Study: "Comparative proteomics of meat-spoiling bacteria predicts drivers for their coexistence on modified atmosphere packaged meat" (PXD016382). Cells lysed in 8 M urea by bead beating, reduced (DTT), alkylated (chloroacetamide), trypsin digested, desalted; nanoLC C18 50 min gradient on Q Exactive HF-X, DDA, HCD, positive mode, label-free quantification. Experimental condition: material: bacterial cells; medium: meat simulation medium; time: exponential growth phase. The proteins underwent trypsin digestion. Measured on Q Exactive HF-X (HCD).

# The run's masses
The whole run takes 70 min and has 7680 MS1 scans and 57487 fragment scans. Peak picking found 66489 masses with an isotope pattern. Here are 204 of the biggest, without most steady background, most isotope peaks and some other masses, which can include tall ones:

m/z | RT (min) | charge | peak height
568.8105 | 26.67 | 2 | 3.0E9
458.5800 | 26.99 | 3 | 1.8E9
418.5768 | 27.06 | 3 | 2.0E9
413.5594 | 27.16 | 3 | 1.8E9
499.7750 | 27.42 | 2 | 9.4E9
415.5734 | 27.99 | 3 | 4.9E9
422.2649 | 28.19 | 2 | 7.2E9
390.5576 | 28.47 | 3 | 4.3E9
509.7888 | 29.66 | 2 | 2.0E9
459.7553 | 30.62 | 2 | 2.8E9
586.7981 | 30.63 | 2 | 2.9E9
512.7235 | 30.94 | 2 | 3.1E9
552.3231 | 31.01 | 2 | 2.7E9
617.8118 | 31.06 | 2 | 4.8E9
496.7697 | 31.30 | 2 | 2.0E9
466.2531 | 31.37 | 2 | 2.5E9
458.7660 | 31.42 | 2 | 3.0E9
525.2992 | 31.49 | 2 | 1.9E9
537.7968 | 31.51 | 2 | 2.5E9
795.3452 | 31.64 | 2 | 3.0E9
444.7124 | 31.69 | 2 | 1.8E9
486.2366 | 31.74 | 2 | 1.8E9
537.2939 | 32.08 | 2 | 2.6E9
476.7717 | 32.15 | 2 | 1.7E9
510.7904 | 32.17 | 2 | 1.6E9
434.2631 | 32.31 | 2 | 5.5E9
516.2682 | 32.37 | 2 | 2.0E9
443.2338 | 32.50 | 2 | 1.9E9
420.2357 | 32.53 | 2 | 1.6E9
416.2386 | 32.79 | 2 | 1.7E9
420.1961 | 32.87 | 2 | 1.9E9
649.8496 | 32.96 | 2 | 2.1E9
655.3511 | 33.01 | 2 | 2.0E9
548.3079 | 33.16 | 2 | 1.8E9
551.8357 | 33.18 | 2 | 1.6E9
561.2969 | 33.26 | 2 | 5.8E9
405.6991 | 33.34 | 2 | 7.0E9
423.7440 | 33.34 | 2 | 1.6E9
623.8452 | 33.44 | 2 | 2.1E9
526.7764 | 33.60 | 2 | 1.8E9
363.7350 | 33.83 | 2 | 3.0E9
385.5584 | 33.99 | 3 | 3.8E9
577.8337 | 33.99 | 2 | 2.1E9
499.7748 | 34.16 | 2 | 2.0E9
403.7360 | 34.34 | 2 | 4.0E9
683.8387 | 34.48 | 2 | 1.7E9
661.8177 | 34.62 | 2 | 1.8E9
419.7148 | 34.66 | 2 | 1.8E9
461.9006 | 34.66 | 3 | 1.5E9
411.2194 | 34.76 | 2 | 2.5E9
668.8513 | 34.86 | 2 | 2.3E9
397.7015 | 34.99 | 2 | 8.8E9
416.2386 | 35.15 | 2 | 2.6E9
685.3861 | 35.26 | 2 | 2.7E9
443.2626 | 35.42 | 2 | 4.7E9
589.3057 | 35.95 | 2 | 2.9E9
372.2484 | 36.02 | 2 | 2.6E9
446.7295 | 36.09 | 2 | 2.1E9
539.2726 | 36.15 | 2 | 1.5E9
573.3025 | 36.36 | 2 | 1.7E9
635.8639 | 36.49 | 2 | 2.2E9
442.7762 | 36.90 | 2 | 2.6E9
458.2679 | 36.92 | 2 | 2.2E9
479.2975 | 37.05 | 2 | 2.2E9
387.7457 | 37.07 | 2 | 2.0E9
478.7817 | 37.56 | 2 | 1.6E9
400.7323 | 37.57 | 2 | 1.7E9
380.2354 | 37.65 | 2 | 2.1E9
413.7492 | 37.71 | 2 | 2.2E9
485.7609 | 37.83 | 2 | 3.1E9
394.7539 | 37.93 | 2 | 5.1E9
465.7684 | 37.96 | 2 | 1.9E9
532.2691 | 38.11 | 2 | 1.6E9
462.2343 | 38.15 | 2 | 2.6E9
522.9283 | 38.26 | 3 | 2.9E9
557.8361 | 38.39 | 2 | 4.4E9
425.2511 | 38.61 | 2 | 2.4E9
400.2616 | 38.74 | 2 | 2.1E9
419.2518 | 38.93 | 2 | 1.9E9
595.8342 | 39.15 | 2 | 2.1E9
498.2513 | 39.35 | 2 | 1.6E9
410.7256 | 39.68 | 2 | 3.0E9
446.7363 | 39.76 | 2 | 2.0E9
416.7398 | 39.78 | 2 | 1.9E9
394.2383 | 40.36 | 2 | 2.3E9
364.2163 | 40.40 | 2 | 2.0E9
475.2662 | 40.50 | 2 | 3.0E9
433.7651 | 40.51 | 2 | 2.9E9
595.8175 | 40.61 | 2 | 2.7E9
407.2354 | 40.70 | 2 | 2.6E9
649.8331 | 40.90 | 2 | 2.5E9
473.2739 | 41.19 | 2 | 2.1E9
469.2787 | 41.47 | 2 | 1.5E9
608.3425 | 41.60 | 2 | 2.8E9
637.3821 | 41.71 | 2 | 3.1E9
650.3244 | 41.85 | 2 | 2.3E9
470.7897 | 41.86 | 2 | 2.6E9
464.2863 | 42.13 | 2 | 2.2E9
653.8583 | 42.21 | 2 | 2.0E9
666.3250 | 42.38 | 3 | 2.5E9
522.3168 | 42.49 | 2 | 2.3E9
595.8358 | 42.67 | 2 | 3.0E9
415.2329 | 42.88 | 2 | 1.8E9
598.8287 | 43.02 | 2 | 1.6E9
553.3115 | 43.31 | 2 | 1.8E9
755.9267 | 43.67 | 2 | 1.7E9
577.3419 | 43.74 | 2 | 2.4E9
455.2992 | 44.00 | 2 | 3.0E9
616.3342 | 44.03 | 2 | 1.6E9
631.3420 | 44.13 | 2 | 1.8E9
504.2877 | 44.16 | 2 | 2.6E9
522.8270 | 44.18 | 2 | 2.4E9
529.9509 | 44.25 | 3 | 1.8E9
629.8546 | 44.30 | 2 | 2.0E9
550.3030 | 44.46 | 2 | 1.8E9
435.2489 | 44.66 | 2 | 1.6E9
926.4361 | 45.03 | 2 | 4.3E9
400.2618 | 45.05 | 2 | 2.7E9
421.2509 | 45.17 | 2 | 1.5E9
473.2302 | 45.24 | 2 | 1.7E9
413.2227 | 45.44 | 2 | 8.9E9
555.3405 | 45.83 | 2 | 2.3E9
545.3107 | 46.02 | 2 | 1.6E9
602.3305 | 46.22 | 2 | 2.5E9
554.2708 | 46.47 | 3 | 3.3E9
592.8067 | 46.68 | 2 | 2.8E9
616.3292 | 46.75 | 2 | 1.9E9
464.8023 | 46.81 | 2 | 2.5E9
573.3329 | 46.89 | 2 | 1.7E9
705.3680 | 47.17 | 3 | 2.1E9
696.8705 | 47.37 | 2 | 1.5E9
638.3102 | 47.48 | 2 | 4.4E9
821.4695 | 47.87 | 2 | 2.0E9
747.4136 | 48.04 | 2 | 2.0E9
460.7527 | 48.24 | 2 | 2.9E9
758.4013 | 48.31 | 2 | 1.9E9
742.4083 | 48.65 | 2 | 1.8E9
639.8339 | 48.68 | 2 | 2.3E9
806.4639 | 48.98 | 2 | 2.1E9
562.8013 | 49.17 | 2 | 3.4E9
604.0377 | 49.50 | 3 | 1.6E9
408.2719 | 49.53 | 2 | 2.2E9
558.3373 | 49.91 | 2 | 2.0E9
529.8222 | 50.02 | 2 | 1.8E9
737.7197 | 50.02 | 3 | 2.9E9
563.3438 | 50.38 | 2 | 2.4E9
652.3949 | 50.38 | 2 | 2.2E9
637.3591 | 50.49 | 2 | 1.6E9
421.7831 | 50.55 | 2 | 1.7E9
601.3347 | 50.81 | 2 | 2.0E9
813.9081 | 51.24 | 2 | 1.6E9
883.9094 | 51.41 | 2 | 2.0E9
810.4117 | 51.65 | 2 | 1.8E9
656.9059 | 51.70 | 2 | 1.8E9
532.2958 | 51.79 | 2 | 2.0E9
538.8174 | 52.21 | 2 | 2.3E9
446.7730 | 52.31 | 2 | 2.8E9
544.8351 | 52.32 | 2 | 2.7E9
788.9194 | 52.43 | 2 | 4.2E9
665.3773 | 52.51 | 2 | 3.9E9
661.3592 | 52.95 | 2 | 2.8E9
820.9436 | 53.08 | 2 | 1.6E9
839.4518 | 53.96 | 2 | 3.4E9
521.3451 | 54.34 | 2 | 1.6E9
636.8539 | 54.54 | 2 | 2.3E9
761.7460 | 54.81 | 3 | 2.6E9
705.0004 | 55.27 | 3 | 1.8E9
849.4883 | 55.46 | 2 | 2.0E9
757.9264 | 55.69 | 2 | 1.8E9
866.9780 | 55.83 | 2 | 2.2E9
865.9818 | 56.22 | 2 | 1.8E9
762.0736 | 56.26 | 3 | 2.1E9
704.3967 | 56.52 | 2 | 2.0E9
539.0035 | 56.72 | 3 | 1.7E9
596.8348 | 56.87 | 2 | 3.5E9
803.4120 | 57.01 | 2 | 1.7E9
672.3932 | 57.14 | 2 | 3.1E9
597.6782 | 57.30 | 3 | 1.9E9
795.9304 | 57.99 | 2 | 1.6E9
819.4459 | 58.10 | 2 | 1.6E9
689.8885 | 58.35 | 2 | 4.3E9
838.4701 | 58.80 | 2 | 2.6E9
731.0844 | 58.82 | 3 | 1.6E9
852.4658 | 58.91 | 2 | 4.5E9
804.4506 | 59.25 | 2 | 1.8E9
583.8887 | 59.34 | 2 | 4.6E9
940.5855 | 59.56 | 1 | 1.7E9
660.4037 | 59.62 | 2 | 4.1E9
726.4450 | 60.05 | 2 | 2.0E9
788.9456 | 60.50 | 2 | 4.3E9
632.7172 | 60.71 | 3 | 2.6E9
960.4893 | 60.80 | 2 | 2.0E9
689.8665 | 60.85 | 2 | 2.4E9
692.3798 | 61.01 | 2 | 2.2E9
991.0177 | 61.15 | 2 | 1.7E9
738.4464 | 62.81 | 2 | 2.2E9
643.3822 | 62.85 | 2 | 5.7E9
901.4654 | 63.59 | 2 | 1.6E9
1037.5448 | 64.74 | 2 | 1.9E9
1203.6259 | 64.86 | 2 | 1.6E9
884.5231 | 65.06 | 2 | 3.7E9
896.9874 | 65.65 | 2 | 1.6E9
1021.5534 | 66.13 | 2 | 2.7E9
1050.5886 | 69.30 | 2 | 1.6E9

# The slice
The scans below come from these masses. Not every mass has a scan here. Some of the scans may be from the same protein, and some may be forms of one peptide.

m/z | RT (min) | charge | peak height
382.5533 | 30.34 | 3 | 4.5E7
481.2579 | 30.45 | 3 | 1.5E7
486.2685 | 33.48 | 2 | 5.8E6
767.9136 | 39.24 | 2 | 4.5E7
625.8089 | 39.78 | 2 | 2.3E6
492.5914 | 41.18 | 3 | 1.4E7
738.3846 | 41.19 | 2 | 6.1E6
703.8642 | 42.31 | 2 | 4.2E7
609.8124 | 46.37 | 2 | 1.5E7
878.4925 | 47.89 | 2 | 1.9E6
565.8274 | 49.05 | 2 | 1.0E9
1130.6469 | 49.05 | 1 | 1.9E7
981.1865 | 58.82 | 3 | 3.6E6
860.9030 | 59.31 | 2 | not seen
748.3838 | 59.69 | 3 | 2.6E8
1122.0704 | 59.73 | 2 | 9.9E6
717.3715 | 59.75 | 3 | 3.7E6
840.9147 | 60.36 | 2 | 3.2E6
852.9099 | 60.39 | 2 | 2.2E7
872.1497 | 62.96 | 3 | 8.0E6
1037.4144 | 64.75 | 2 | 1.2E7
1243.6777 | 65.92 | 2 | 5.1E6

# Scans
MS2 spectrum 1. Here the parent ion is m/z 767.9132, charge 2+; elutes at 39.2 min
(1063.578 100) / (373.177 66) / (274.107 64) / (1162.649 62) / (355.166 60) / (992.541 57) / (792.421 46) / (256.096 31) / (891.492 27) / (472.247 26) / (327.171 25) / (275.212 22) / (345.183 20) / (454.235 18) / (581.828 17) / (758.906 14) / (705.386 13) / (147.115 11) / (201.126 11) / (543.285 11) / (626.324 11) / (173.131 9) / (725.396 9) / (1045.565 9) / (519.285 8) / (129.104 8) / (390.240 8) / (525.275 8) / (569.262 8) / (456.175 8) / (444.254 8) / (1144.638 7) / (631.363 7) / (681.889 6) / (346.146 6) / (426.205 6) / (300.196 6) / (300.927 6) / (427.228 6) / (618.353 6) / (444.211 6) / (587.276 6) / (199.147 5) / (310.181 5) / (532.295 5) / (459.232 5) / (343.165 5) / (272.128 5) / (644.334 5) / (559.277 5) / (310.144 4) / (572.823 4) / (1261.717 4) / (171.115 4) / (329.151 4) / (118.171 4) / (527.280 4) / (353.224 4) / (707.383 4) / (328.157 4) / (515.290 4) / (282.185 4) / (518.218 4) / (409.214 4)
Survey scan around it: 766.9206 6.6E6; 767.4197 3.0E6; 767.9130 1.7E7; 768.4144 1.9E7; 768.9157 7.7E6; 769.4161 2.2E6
Annotated peaks: 147.12 is y1 +K; 275.21 is y2 +K; 390.24 is y3 +D; 519.29 is y4 +E; 618.35 is y5 +V; 705.39 is y6 +S; 792.42 is y7 +S; 891.49 is y8 +V; 992.54 is y9 +T; 1063.58 is y10 +A; 532.30 is y10 2+; 1162.65 is y11 +V; 581.83 is y11 2+; 1261.72 is y12 +V; 631.36 is y12 2+; 681.89 is y13 2+ +T; 274.11 is b3 +GDT; 373.18 is b4 +V; 472.25 is b5 +V; 543.29 is b6 +A; 644.33 is b7 +T; 129.10 is y1-H2O; 1045.57 is y10-H2O; 1144.64 is y11-H2O; 572.82 is y11-H2O 2+; 256.10 is b3-H2O; 355.17 is b4-H2O; 454.24 is b5-H2O; 525.28 is b6-H2O; 626.32 is b7-H2O; 725.40 is b8-H2O; 345.18 is a4; 444.25 is a5; 515.29 is a6; 758.91 is prec-H2O 2+; 171.12 is int. VA; 173.13 is int. TV-CO; 199.15 is int. VV; 201.13 is int. TV; 282.19 is int. TVV-H2O; 300.20 is int. TVV
Possible sequences:
- GDTVVATVSSVEDKK (confidence 99%)
From: 30S ribosomal protein S1 (rpfA, A0A1D2LUN4)

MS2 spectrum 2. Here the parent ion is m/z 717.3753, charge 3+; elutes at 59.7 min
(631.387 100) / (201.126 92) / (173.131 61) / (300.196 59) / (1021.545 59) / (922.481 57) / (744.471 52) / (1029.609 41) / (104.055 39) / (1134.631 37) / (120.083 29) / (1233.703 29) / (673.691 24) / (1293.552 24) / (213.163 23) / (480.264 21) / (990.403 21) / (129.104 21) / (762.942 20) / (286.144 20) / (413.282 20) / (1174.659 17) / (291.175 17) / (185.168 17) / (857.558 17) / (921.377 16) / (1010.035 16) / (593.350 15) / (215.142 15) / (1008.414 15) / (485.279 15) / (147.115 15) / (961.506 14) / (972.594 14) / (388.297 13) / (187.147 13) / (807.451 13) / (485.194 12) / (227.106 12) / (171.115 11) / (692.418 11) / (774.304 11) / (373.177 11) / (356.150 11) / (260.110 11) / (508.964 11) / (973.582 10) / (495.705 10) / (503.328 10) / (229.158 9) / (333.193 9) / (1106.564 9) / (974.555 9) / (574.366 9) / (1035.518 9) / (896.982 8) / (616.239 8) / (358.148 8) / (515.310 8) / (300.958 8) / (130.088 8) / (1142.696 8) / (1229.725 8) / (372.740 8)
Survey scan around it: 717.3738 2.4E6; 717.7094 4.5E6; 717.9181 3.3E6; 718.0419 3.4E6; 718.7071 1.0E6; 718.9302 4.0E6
Annotated peaks: 147.12 is y1 +K; 388.30 is y3 +KL; 503.33 is y4 +D; 574.37 is y5 +A; 631.39 is y6 +G; 744.47 is y7 +L; 372.74 is y7 2+; 857.56 is y8 +L; 972.59 is y9 +D; 1029.61 is y10 +G; 515.31 is y10 2+; 1142.70 is y11 +L; 1229.73 is y12 +S; 896.98 is y17 2+; 961.51 is y18 2+ +E; 1010.04 is y19 2+ +P; 673.69 is y19 3+; 358.15 is b3 +MPE; 616.24 is b5 +EE; 774.30 is b7 +TG; 921.38 is b8 +F; 1008.41 is b9 +S; 1293.55 is b12 +LGD; 129.10 is y1-H2O; 130.09 is y1-NH3; 990.40 is b9-H2O; 286.14 is int. LGD; 356.15 is int. PEE; 373.18 is int. SLGD; 485.19 is int. PEEE; 104.06 is imm(M); 120.08 is imm(F)
Possible sequences:
- MPEEETGFSLGDLLGADKLK (confidence 99%)
From: 30S ribosomal protein S1 (rpfA, A0A1D2LUN4)
Probable second peptide in the scan: TVVLVDDVLFTGR, 2+, precursor 717.42. Ions: 201.13 is b2; 300.20 is b3; 333.19 is y3; 413.28 is b4; 480.26 is y4; 593.35 is y5; 692.42 is y6; 807.45 is y7; 922.48 is y8; 1021.55 is y9; 1134.63 is y10; 1233.70 is y11

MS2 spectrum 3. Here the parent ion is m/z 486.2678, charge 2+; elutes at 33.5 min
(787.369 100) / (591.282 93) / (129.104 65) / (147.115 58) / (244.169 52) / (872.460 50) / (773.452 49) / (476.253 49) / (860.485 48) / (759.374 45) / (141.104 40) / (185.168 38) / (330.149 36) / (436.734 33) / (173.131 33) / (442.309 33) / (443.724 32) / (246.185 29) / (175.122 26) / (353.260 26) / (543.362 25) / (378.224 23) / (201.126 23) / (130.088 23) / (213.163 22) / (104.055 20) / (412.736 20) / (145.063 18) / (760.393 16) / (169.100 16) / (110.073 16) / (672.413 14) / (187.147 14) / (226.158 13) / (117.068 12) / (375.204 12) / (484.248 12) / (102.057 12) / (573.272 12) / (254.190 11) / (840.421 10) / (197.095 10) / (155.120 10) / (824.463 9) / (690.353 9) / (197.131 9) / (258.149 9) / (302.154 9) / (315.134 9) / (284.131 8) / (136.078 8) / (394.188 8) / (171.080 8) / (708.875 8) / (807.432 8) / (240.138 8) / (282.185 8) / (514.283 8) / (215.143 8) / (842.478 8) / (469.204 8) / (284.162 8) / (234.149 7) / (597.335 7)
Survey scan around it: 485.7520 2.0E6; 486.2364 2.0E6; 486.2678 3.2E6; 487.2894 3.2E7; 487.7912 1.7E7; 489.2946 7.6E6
Annotated peaks: 175.12 is y1 +R; 375.20 is y3 +AE; 476.25 is y4 +T; 591.28 is y5 +D; 690.35 is y6 +V; 759.37 is y7 +S(-h2o); 872.46 is y8 +L; 436.73 is y8 2+; 213.16 is b2 +VL; 282.19 is b3 +S(-h2o); 597.34 is b6 +VDT; 573.27 is y5-H2O; 185.17 is a2; 254.19 is a3; 102.06 is imm(E)
Possible sequences:
- VLS(-h2o)VDTAER (confidence 90%)
From: 30S ribosomal protein S1 (rpfA, A0A1D2LUN4)

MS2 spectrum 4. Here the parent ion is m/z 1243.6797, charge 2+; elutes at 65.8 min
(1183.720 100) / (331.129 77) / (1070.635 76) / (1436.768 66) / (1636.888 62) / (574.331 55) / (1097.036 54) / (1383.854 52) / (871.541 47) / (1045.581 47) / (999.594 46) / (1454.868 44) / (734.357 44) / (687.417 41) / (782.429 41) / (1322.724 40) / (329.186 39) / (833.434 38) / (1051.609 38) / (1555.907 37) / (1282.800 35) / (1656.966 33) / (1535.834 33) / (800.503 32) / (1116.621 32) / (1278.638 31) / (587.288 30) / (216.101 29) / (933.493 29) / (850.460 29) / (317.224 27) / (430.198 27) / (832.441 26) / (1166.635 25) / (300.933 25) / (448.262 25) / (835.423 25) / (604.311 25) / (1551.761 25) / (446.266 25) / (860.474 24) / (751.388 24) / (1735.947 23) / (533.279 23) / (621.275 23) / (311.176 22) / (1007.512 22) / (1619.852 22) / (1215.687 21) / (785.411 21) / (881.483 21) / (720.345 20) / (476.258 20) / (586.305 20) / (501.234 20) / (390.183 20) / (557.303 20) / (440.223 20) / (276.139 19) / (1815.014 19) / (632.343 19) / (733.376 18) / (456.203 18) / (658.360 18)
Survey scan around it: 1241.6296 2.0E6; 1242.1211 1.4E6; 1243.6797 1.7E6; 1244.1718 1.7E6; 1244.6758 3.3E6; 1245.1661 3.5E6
Annotated peaks: 782.43 is y7; 881.48 is y8 +V; 1051.61 is y10 +GL; 1166.64 is y11 +D; 1322.72 is y13 +GV; 1436.77 is y14 +N; 1535.83 is y15 +V; 1636.89 is y16 +T; 1735.95 is y17 +V; 329.19 is b3 +LTN; 476.26 is b4 +F; 533.28 is b5 +G; 604.31 is b6 +A; 751.39 is b7 +F; 850.46 is b8 +V; 1619.85 is y16-NH3; 311.18 is b3-H2O; 586.31 is b6-H2O; 587.29 is b6-NH3; 733.38 is b7-H2O; 734.36 is b7-NH3; 832.44 is b8-H2O; 833.43 is b8-NH3; 933.49 is b9-H2O; 448.26 is a4; 276.14 is int. FGA; 390.18 is int. NFGA
Possible sequences:
- LTNFGAFVTVNGVDGLVHISQLAN (confidence 99%)
From: 30S ribosomal protein S1 (rpfA, A0A1D2LUN4)

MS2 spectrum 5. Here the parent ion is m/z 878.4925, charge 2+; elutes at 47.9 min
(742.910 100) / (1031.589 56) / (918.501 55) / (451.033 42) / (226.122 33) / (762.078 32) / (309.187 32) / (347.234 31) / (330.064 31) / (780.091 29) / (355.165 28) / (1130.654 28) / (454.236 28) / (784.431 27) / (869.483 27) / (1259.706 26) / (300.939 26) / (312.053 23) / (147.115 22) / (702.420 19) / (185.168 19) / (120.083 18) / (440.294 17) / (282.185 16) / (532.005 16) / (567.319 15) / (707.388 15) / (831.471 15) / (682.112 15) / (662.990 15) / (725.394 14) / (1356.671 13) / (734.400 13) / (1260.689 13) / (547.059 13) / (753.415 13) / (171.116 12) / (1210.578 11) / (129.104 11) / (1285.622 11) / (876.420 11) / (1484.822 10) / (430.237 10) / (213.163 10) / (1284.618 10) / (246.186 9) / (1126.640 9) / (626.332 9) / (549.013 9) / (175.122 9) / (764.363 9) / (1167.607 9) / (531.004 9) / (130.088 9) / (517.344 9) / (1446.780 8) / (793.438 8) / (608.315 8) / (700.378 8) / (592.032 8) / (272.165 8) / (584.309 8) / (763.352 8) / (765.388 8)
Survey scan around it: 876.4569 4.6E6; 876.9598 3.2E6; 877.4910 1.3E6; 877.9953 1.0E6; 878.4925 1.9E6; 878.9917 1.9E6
Annotated peaks: 147.12 is y1 +K; 246.19 is y2 +V; 347.23 is y3 +T; 517.34 is y5 +AV; 702.42 is y7 +GQ; 831.47 is y8 +E; 918.50 is y9 +S; 1031.59 is y10 +L; 1130.65 is y11 +V; 1259.71 is y12 +E; 1484.82 is y14 +PQ; 742.91 is y14 2+; 793.44 is y15 2+ +T; 171.12 is b2 +IG; 272.17 is b3 +T; 626.33 is b6 +PQE; 725.39 is b7 +V; 129.10 is y1-H2O; 130.09 is y1-NH3; 734.40 is y14-NH3 2+; 784.43 is y15-H2O 2+; 608.32 is b6-H2O; 707.39 is b7-H2O; 869.48 is prec-H2O 2+; 185.17 is int. VL-CO; 213.16 is int. VL; 226.12 is int. PQ; 355.17 is int. PQE; 454.24 is int. PQEV; 567.32 is int. PQEVL
Possible sequences:
- IGTPQEVLSEGQAVTVK (confidence 99%)
From: 30S ribosomal protein S1 (rpfA, A0A1D2LUN4)

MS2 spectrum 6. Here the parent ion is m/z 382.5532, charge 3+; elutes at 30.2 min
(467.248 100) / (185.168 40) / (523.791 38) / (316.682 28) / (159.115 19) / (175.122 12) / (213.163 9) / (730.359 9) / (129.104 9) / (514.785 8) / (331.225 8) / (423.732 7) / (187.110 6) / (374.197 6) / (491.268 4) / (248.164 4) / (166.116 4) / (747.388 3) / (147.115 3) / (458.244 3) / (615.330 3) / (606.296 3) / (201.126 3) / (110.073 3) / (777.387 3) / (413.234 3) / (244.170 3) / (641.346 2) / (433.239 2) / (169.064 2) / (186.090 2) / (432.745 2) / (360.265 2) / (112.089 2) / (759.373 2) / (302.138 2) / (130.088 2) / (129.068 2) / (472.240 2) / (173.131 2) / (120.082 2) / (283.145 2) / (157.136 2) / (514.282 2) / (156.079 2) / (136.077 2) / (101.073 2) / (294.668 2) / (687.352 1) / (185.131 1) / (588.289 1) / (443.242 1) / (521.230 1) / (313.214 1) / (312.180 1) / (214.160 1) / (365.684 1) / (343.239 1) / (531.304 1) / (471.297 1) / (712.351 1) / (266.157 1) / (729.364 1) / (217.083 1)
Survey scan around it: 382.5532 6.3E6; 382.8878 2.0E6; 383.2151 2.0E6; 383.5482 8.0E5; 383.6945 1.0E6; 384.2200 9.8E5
Compared with scan 3, the neutral mass is about 174.12 Da heavier. Recurring here: scan 3's b2 and y1. Moved by the same mass, divided by the ion's charge: that scan's y8 2+ to 523.79 (y9 2+ here).
Annotated peaks: 175.12 is y1 +R; 331.23 is y2 +R; 166.12 is y2 2+; 531.30 is y4 +AE; 266.16 is y4 2+; 316.68 is y5 2+ +T; 747.39 is y6 +D; 374.20 is y6 2+; 423.73 is y7 2+ +V; 467.25 is y8 2+ +S; 523.79 is y9 2+ +L; 213.16 is b2 +VL; 313.21 is y2-H2O; 443.24 is y3-NH3; 514.28 is y4-NH3; 615.33 is y5-NH3; 730.36 is y6-NH3; 365.68 is y6-NH3 2+; 458.24 is y8-H2O 2+; 514.79 is y9-H2O 2+; 185.17 is a2; 159.12 is int. SV-CO; 173.13 is int. LS-CO; 187.11 is int. SV; 201.13 is int. LS; 217.08 is int. DT; 302.14 is int. SVD; 112.09 is imm(R-NH3)
Possible sequences:
- VLSVDTAERR (confidence 99%)
From: 30S ribosomal protein S1 (rpfA, A0A1D2LUN4)

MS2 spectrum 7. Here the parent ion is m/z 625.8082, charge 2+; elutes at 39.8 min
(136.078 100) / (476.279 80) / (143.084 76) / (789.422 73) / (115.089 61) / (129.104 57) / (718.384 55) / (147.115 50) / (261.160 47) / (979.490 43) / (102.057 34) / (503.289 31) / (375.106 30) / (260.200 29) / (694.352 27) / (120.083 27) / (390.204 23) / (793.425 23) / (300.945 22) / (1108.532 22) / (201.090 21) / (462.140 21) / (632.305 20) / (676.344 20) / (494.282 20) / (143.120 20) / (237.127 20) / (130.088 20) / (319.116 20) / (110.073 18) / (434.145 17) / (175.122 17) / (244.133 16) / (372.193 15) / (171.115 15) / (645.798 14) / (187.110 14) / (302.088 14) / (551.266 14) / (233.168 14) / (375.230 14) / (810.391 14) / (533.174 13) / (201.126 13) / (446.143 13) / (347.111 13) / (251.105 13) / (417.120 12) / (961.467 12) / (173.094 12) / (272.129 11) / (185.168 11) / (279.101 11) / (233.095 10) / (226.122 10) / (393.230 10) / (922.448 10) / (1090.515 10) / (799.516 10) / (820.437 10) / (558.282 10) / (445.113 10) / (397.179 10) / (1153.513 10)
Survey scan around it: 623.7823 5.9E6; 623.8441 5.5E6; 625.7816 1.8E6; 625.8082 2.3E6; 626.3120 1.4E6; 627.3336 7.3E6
Annotated peaks: 147.12 is y1 +K; 260.20 is y2 +L; 375.23 is y3 +D; 476.28 is y4 +T; 694.35 is y5 +W(diox); 793.43 is y6 +V; 979.49 is y8 +GE; 1108.53 is y9 +E; 143.08 is b2 +AA; 272.13 is b3 +E; 129.10 is y1-H2O; 130.09 is y1-NH3; 676.34 is y5-H2O; 1090.52 is y9-H2O; 115.09 is a2; 244.13 is a3; 102.06 is imm(E)
Possible sequences:
- AAEGEVW(diox)TDLK (confidence 90%)
From: 30S ribosomal protein S1 (rpfA, A0A1D2LUN4)

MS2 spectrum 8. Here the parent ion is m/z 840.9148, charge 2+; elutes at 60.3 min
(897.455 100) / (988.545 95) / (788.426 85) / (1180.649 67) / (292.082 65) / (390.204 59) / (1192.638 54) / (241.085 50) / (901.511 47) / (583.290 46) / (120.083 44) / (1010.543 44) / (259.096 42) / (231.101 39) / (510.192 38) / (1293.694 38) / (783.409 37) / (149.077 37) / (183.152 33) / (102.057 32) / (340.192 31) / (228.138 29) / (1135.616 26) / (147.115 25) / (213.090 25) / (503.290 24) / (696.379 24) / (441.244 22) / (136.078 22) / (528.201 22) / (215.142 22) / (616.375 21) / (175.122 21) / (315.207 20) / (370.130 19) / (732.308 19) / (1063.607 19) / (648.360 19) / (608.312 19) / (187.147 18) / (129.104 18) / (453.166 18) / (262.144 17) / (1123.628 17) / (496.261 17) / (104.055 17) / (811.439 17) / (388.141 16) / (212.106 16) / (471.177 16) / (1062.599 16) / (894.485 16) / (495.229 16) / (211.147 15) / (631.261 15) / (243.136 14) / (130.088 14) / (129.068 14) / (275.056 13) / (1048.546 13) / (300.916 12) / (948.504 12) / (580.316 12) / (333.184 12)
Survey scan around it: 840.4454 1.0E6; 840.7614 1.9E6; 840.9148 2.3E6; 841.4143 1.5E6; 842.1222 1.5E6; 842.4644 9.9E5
Annotated peaks: 147.12 is y1 +K; 262.14 is y2 +D; 333.18 is y3 +A; 390.20 is y4 +G; 503.29 is y5 +L; 616.38 is y6 +L; 788.43 is y8 +GD; 901.51 is y9 +L; 988.55 is y10 +S; 1135.62 is y11 +F; 1192.64 is y12 +G; 1293.69 is y13 +T; 259.10 is b2 +EE; 388.14 is b3 +E; 129.10 is y1-H2O; 130.09 is y1-NH3; 241.09 is b2-H2O; 370.13 is b3-H2O; 471.18 is b4-H2O; 528.20 is b5-H2O; 102.06 is a1; 231.10 is a2; 129.07 is int. GA; 120.08 is imm(F)
Possible sequences:
- EEETGFSLGDLLGADK (confidence 99%)
From: 30S ribosomal protein S1 (rpfA, A0A1D2LUN4)

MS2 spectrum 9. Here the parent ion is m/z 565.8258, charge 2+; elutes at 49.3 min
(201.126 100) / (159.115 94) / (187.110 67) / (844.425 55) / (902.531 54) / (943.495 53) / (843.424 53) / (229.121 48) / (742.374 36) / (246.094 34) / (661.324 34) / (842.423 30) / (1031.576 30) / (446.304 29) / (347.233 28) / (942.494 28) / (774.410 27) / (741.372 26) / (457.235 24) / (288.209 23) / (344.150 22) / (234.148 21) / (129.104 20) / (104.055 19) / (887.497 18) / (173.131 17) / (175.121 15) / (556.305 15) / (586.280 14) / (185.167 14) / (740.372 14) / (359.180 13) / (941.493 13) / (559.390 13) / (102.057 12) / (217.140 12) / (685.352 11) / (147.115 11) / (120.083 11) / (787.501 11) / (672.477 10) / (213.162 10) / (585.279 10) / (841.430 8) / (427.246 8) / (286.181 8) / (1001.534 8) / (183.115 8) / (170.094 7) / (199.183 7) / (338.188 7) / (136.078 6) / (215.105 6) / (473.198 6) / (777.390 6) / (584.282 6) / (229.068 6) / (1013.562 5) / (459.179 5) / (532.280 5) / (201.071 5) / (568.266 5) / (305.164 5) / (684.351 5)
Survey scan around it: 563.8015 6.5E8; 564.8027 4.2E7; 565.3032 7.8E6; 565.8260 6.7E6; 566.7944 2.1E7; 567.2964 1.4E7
Annotated peaks: 147.12 is y1 +K; 234.15 is y2 +S; 347.23 is y3 +L; 446.30 is y4 +V; 559.39 is y5 +I; 672.48 is y6 +L; 787.50 is y7 +D; 902.53 is y8 +D; 1031.58 is y9 +E; 229.12 is b2 +VE; 344.15 is b3 +D; 459.18 is b4 +D; 685.35 is b6 +LI; 129.10 is y1-H2O; 1013.56 is y9-H2O; 201.13 is a2; 457.24 is int. DDLI; 473.20 is int. EDDL; 102.06 is imm(E)
Possible sequences:
- VEDDLIVLSK (confidence 99%)
From: 30S ribosomal protein S1 (rpfA, A0A1D2LUN4)
Probable second peptide in the scan: MNLIEEDLR, 2+, precursor 566.79. Ions: 175.12 is y1; 246.09 is b2; 288.21 is y2; 359.18 is b3; 532.28 is y4; 661.32 is y5; 774.41 is y6; 887.50 is y7; 1001.53 is y8

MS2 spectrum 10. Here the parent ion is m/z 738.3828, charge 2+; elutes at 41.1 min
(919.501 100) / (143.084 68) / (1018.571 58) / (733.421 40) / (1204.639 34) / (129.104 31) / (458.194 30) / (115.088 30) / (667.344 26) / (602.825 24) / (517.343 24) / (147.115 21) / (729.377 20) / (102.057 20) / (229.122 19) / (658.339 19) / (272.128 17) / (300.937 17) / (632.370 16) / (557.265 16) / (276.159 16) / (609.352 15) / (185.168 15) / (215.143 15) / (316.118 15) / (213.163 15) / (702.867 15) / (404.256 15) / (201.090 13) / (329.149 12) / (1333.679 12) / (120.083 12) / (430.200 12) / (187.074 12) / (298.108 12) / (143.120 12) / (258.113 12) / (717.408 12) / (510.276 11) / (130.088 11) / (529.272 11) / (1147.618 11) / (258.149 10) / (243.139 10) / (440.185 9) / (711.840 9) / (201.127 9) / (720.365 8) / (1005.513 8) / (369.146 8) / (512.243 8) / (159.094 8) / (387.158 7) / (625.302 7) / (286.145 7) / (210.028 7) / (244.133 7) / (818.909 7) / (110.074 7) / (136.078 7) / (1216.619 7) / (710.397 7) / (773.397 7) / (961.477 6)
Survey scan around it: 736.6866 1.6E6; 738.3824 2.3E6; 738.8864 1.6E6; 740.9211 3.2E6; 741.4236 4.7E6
Against scan 7, this peptide measures about 225.15 Da heavier. Recurring here: scan 7's b2, b3 and y1. Moved by the same mass: scan 7's y5 to 919.50 (y7 here), y6 to 1018.57 (y8 here), y8 to 1204.64 (y10 here), y9 to 1333.68 (y11 here).
Annotated peaks: 147.12 is y1 +K; 276.16 is y2 +E; 404.26 is y3 +K; 517.34 is y4 +L; 632.37 is y5 +D; 733.42 is y6 +T; 919.50 is y7 +W; 1018.57 is y8 +V; 1147.62 is y9 +E; 1204.64 is y10 +G; 602.83 is y10 2+; 1333.68 is y11 +E; 667.34 is y11 2+; 702.87 is y12 2+ +A; 143.08 is b2 +AA; 272.13 is b3 +E; 329.15 is b4 +G; 458.19 is b5 +E; 557.27 is b6 +V; 129.10 is y1-H2O; 130.09 is y1-NH3; 258.15 is y2-H2O; 658.34 is y11-H2O 2+; 440.19 is b5-H2O; 115.09 is a2; 244.13 is a3; 430.20 is a5; 529.27 is a6; 729.38 is prec-H2O 2+; 187.07 is int. EG; 201.09 is int. AE; 201.13 is int. EV-CO; 229.12 is int. EV; 258.11 is int. AEG; 286.15 is int. GEV; 298.11 is int. EGE-H2O; 316.12 is int. EGE; 387.16 is int. AEGE; 102.06 is imm(E); 159.09 is imm(W)
Possible sequences:
- AAEGEVWTDLKEK (confidence 99%)
From: 30S ribosomal protein S1 (rpfA, A0A1D2LUN4)

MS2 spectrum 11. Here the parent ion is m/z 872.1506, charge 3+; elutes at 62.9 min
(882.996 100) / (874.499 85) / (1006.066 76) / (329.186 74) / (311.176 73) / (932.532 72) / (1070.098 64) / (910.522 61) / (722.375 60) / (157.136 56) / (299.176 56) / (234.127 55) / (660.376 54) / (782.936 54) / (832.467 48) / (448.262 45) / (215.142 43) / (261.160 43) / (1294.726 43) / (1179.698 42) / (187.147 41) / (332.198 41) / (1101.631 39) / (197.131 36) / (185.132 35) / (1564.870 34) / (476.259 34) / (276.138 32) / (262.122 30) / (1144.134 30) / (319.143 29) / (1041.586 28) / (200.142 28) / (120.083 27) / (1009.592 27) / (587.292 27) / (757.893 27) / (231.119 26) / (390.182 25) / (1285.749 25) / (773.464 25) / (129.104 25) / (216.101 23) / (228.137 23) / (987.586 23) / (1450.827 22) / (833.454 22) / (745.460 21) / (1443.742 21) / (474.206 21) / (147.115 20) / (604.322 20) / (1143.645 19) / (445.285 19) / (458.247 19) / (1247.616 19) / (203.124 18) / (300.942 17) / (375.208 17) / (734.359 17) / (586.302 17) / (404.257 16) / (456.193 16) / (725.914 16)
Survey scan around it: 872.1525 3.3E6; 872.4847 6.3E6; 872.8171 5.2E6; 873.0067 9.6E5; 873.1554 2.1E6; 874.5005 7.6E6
Relative to scan 4, the neutral mass is about 128.09 Da heavier. The peaks in common include scan 4's b3, b4 and b6. Moved by the same mass: scan 4's y7 to 910.52 (y8 here), y10 to 1179.70 (y11 here), y11 to 1294.73 (y12 here), y13 to 1450.83 (y14 here), y14 to 1564.87 (y15 here).
Annotated peaks: 147.12 is y1 +K; 261.16 is y2 +N; 332.20 is y3 +A; 445.29 is y4 +L; 660.38 is y6 +SQ; 773.46 is y7 +I; 910.52 is y8 +H; 1009.59 is y9 +V; 1179.70 is y11 +GL; 1294.73 is y12 +D; 1450.83 is y14 +GV; 725.91 is y14 2+; 1564.87 is y15 +N; 782.94 is y15 2+; 832.47 is y16 2+ +V; 883.00 is y17 2+ +T; 932.53 is y18 2+ +V; 1006.07 is y19 2+ +F; 1041.59 is y20 2+ +A; 1070.10 is y21 2+ +G; 215.14 is b2 +LT; 329.19 is b3 +N; 476.26 is b4 +F; 604.32 is b6 +GA; 129.10 is y1-H2O; 197.13 is b2-H2O; 311.18 is b3-H2O; 458.25 is b4-H2O; 586.30 is b6-H2O; 587.29 is b6-NH3; 734.36 is b7-NH3; 187.15 is a2; 448.26 is a4; 157.14 is int. LA-CO; 185.13 is int. LA; 216.10 is int. TN; 234.13 is int. NF-CO; 262.12 is int. NF; 276.14 is int. FGA; 299.18 is int. LAN; 319.14 is int. NFG; 375.21 is int. GAFV; 390.18 is int. NFGA; 120.08 is imm(F)
Possible sequences:
- LTNFGAFVTVNGVDGLVHISQLANK (confidence 99%)
From: 30S ribosomal protein S1 (rpfA, A0A1D2LUN4)

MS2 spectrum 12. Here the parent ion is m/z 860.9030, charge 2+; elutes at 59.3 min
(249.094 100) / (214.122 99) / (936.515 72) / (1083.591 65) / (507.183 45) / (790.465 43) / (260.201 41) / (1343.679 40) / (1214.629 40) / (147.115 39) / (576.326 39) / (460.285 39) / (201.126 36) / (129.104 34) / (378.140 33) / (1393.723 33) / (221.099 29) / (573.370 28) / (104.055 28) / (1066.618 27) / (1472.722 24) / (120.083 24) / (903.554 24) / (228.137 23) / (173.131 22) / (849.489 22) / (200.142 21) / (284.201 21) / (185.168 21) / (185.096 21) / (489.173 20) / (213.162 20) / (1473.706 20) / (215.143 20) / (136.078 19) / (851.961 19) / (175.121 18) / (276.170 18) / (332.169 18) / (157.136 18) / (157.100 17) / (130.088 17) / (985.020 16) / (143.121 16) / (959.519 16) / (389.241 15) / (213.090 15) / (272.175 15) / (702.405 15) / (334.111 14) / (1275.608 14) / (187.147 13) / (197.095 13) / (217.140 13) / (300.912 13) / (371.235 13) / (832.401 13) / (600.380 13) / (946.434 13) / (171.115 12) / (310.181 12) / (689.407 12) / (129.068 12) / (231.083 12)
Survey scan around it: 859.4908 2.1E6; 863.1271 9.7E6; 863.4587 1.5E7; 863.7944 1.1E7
Annotated peaks: 147.12 is y1 +K; 260.20 is y2 +L; 389.24 is y3 +E; 460.29 is y4 +A; 573.37 is y5 +I; 702.41 is y6 +E; 849.49 is y7 +F; 936.52 is y8 +S; 1083.59 is y9 +F; 1214.63 is y10 +M; 1343.68 is y11 +E; 1472.72 is y12 +E; 249.09 is b2 +M(ox)T; 378.14 is b3 +E; 507.18 is b4 +E; 129.10 is y1-H2O; 130.09 is y1-NH3; 371.24 is y3-H2O; 185.10 is b2-CH4SO; 231.08 is b2-H2O; 489.17 is b4-H2O; 221.10 is a2; 104.06 is imm(M); 120.08 is imm(F)
Possible sequences:
- M(ox)TEEMFSFEIAELK (confidence 90%)
From: 30S ribosomal protein S1 (rpfA, A0A1D2LUN4)

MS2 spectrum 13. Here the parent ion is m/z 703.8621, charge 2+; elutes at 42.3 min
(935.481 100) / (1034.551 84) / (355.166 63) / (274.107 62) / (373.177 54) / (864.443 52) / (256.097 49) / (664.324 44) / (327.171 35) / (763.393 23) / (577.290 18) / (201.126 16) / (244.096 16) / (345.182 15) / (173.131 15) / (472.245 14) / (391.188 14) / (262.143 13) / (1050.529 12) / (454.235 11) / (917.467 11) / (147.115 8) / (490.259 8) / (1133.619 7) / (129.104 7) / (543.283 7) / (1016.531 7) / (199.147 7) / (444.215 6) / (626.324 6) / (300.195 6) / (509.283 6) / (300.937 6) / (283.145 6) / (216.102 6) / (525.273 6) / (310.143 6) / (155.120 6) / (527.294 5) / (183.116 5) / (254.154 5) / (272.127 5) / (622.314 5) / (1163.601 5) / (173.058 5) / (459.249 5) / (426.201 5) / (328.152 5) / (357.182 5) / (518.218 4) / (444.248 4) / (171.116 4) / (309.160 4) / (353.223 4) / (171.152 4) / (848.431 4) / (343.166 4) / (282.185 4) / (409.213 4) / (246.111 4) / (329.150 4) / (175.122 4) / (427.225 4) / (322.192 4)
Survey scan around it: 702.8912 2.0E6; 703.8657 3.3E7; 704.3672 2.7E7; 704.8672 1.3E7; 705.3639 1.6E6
Relative to scan 1, the neutral mass is about 128.10 Da lighter. Shared peaks include that scan's b3, b4, b5, b6 and y1. Shifted by that mass: that scan's y3 to 262.14 (y2 here), y4 to 391.19 (y3 here), y5 to 490.26 (y4 here), y6 to 577.29 (y5 here), y7 to 664.32 (y6 here).
Annotated peaks: 147.12 is y1 +K; 262.14 is y2 +D; 391.19 is y3 +E; 490.26 is y4 +V; 577.29 is y5 +S; 664.32 is y6 +S; 763.39 is y7 +V; 864.44 is y8 +T; 935.48 is y9 +A; 1034.55 is y10 +V; 1133.62 is y11 +V; 173.06 is b2 +GD; 274.11 is b3 +T; 373.18 is b4 +V; 472.25 is b5 +V; 543.28 is b6 +A; 917.47 is b10; 1016.53 is b11 +V; 129.10 is y1-H2O; 256.10 is b3-H2O; 355.17 is b4-H2O; 454.24 is b5-H2O; 525.27 is b6-H2O; 626.32 is b7-H2O; 246.11 is a3; 345.18 is a4; 444.25 is a5; 171.12 is int. VA; 171.15 is int. VV-CO; 173.13 is int. TV-CO; 183.12 is int. TV-H2O; 199.15 is int. VV; 201.13 is int. TV; 282.19 is int. TVV-H2O; 300.20 is int. TVV
Possible sequences:
- GDTVVATVSSVEDK (confidence 99%)
From: 30S ribosomal protein S1 (rpfA, A0A1D2LUN4)

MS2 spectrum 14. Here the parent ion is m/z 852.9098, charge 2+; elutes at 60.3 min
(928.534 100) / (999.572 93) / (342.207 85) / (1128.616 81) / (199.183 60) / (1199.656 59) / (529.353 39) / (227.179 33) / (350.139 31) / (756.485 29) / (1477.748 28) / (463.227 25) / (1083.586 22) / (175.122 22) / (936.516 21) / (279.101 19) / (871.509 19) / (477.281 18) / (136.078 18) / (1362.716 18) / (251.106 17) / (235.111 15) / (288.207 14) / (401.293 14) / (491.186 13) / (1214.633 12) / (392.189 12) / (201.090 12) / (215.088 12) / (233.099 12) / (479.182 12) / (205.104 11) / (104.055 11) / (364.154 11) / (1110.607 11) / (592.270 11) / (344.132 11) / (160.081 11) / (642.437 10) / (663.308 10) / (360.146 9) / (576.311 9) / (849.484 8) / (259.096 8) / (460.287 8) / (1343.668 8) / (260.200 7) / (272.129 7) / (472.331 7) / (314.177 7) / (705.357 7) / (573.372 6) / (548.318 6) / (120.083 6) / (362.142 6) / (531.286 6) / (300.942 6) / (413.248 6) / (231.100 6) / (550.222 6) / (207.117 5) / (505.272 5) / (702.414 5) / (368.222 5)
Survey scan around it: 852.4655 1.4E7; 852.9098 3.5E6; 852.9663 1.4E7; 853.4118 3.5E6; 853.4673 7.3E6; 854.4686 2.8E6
Compared with scan 12, the neutral mass is about 15.99 Da lighter. Shared peaks include that scan's y4, y5, y6, y7, y8, y9, y10 and y11. Moved by the same mass: that scan's b4 to 491.19.
Annotated peaks: 260.20 is y2 +LK; 460.29 is y4 +AE; 573.37 is y5 +I; 702.41 is y6 +E; 849.48 is y7 +F; 936.52 is y8 +S; 1083.59 is y9 +F; 1214.63 is y10 +M; 1343.67 is y11 +E; 233.10 is b2 +MT; 362.14 is b3 +E; 491.19 is b4 +E; 215.09 is b2-H2O; 344.13 is b3-H2O; 205.10 is a2; 104.06 is imm(M); 120.08 is imm(F)
Possible sequences:
- MTEEMFSFEIAELK (confidence 90%)
From: 30S ribosomal protein S1 (rpfA, A0A1D2LUN4)
Probable second peptide in the scan: LLDYAEAGDNIGALLR, 2+, precursor 852.46. Ions: 175.12 is y1; 227.18 is b2; 288.21 is y2; 342.21 is b3; 401.29 is y3; 472.33 is y4; 505.27 is b4; 529.35 is y5; 576.31 is b5; 642.44 is y6; 705.36 is b6; 756.49 is y7; 871.51 is y8; 928.53 is y9; 999.57 is y10; 1128.62 is y11; 1199.66 is y12; 1362.72 is y13; 1477.75 is y14

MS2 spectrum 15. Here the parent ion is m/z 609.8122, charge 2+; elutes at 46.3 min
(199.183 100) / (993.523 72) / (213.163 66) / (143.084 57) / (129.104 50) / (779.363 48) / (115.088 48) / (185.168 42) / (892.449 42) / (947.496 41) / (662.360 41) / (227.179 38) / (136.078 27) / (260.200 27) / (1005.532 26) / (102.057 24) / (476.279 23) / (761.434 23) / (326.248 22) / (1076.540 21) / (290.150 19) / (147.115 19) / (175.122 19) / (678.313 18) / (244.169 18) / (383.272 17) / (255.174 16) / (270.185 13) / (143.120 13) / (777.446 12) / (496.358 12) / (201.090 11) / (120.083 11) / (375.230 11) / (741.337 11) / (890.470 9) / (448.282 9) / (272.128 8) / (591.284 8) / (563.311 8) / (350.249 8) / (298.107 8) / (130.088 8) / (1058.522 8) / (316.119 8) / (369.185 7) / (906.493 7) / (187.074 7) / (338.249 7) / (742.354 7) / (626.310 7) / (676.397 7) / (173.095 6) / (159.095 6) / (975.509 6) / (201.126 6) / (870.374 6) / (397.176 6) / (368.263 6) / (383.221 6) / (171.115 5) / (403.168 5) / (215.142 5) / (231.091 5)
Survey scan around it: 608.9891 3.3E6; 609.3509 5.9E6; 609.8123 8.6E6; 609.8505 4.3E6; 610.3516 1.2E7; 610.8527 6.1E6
Compared with scan 7, this peptide measures about 31.99 Da lighter. The peaks in common include scan 7's b2, b3, y1, y2, y3 and y4. Shifted by that mass: scan 7's y5 to 662.36, y6 to 761.43, y8 to 947.50, y9 to 1076.54.
Annotated peaks: 147.12 is y1 +K; 260.20 is y2 +L; 375.23 is y3 +D; 476.28 is y4 +T; 662.36 is y5 +W; 761.43 is y6 +V; 890.47 is y7 +E; 947.50 is y8 +G; 1076.54 is y9 +E; 143.08 is b2 +AA; 272.13 is b3 +E; 129.10 is y1-H2O; 130.09 is y1-NH3; 1058.52 is y9-H2O; 115.09 is a2; 298.11 is int. EGE-H2O; 316.12 is int. EGE; 403.17 is int. WTD; 102.06 is imm(E); 159.10 is imm(W)
Possible sequences:
- AAEGEVWTDLK (confidence 99%)
From: 30S ribosomal protein S1 (rpfA, A0A1D2LUN4)
Probable second peptide in the scan: VLILTSSVDDR, 2+, precursor 609.35. Ions: 175.12 is y1; 213.16 is b2; 290.15 is y2; 326.25 is b3; 591.28 is y5; 678.31 is y6; 779.36 is y7; 892.45 is y8; 1005.53 is y9

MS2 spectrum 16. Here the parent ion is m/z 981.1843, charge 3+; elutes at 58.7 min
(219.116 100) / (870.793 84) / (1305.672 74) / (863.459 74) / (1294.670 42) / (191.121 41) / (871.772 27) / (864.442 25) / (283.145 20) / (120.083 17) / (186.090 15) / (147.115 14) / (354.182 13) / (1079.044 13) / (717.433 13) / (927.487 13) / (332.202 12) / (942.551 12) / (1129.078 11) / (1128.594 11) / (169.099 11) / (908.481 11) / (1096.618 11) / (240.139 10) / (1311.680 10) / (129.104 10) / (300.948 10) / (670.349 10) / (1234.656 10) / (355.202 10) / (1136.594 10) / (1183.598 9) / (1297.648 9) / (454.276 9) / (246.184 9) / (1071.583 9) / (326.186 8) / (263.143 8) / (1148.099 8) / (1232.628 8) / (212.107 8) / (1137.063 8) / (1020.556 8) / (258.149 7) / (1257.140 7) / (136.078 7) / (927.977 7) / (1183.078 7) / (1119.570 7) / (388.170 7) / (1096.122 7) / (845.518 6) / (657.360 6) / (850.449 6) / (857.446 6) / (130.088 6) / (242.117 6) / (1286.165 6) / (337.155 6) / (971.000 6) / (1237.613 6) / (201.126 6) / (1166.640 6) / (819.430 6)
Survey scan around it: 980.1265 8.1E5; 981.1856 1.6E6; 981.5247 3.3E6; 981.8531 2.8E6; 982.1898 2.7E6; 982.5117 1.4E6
Annotated peaks: 147.12 is y1 +K; 246.18 is y2 +V; 717.43 is y7; 845.52 is y8 +K; 1166.64 is y11 +SAY; 657.36 is y12 2+ +F; 971.00 is y17 2+; 1079.04 is y19 2+ +TD; 1128.59 is y20 2+ +V; 1257.14 is y23 2+ +GSL; 1305.67 is y24 2+ +P; 908.48 is y25 3+ +I; 219.12 is b2 +AF; 332.20 is b3 +I; 129.10 is y1-H2O; 130.09 is y1-NH3; 1119.57 is y20-H2O 2+; 191.12 is a2; 240.14 is int. GSL-H2O; 242.12 is int. PGS; 258.15 is int. GSL; 355.20 is int. IPGS; 120.08 is imm(F); 136.08 is imm(Y)
Possible sequences:
- AFIPGSLVTDHFVEDFSAYKGETLAVK (confidence 90%)
From: 30S ribosomal protein S1 (rpfA, A0A1D2LUN4)

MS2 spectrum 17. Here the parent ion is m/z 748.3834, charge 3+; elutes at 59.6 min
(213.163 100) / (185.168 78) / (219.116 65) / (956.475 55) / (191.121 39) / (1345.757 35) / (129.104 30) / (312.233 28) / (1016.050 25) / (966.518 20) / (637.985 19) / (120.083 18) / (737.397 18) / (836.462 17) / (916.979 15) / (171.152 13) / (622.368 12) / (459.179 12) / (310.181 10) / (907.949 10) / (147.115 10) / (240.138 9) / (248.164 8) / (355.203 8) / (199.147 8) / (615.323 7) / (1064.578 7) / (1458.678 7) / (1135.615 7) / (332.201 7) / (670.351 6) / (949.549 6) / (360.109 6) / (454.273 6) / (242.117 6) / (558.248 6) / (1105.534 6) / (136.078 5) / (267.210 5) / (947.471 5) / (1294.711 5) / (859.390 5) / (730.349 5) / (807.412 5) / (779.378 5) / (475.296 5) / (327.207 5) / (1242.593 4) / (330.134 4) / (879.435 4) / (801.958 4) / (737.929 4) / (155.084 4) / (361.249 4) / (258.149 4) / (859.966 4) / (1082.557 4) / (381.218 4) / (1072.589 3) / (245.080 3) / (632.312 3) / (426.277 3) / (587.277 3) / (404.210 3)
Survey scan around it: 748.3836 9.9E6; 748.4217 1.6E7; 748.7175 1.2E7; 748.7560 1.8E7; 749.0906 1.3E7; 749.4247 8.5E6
Relative to scan 16, the neutral mass is about 698.40 Da lighter. The peaks in common include scan 16's b2, b3 and y1. Shifted by that mass, divided by the ion's charge: scan 16's y20 2+ to 779.38 (y13 2+ here), y23 2+ to 907.95 (y16 2+ here), y24 2+ to 956.48 (y17 2+ here).
Annotated peaks: 147.12 is y1 +K; 310.18 is y2 +Y; 381.22 is y3 +A; 615.32 is y5 +FS; 730.35 is y6 +D; 859.39 is y7 +E; 1105.53 is y9 +FV; 1242.59 is y10 +H; 1458.68 is y12 +TD; 779.38 is y13 2+ +V; 879.44 is y15 2+ +SL; 907.95 is y16 2+ +G; 956.48 is y17 2+ +P; 637.99 is y17 3+; 219.12 is b2 +AF; 332.20 is b3 +I; 129.10 is y1-H2O; 947.47 is y17-H2O 2+; 191.12 is a2; 240.14 is int. GSL-H2O; 242.12 is int. PGS; 258.15 is int. GSL; 355.20 is int. IPGS; 454.27 is int. PGSLV; 120.08 is imm(F); 136.08 is imm(Y)
Possible sequences:
- AFIPGSLVTDHFVEDFSAYK (confidence 99%)
From: 30S ribosomal protein S1 (rpfA, A0A1D2LUN4)

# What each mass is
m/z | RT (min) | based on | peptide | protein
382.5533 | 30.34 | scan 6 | VLSVDTAERR | rpfA
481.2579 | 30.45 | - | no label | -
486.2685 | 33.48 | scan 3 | VLS(-h2o)VDTAER | rpfA
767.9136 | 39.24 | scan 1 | GDTVVATVSSVEDKK | rpfA
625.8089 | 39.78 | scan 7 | AAEGEVW(diox)TDLK | rpfA
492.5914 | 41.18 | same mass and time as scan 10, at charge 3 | AAEGEVWTDLKEK | rpfA
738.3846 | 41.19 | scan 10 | AAEGEVWTDLKEK | rpfA
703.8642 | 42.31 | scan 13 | GDTVVATVSSVEDK | rpfA
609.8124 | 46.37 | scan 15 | AAEGEVWTDLK | rpfA
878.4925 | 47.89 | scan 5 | IGTPQEVLSEGQAVTVK | rpfA
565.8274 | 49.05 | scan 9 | VEDDLIVLSK | rpfA
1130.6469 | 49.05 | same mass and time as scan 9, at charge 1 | VEDDLIVLSK | rpfA
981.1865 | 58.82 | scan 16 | AFIPGSLVTDHFVEDFSAYKGETLAVK | rpfA
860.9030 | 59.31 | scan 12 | M(ox)TEEMFSFEIAELK | rpfA
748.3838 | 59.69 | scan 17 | AFIPGSLVTDHFVEDFSAYK | rpfA
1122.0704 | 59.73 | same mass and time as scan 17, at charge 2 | AFIPGSLVTDHFVEDFSAYK | rpfA
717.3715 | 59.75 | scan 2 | MPEEETGFSLGDLLGADKLK | rpfA
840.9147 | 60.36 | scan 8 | EEETGFSLGDLLGADK | rpfA
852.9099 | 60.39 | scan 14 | MTEEMFSFEIAELK | rpfA
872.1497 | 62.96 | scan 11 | LTNFGAFVTVNGVDGLVHISQLANK | rpfA
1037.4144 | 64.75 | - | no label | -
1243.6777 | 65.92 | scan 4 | LTNFGAFVTVNGVDGLVHISQLAN | rpfA

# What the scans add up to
- Scans 1, 2, 3, 4, 5, 6, 7, 8, 9, 10, 11, 12, 13, 14, 15, 16 and 17: 15 peptides of 30S ribosomal protein S1 (rpfA, A0A1D2LUN4). These scans cover residues 1-14, 16-30, 74-83, 86-98, 125-151, 198-222, 310-336 and 368-387 of its 393 residues.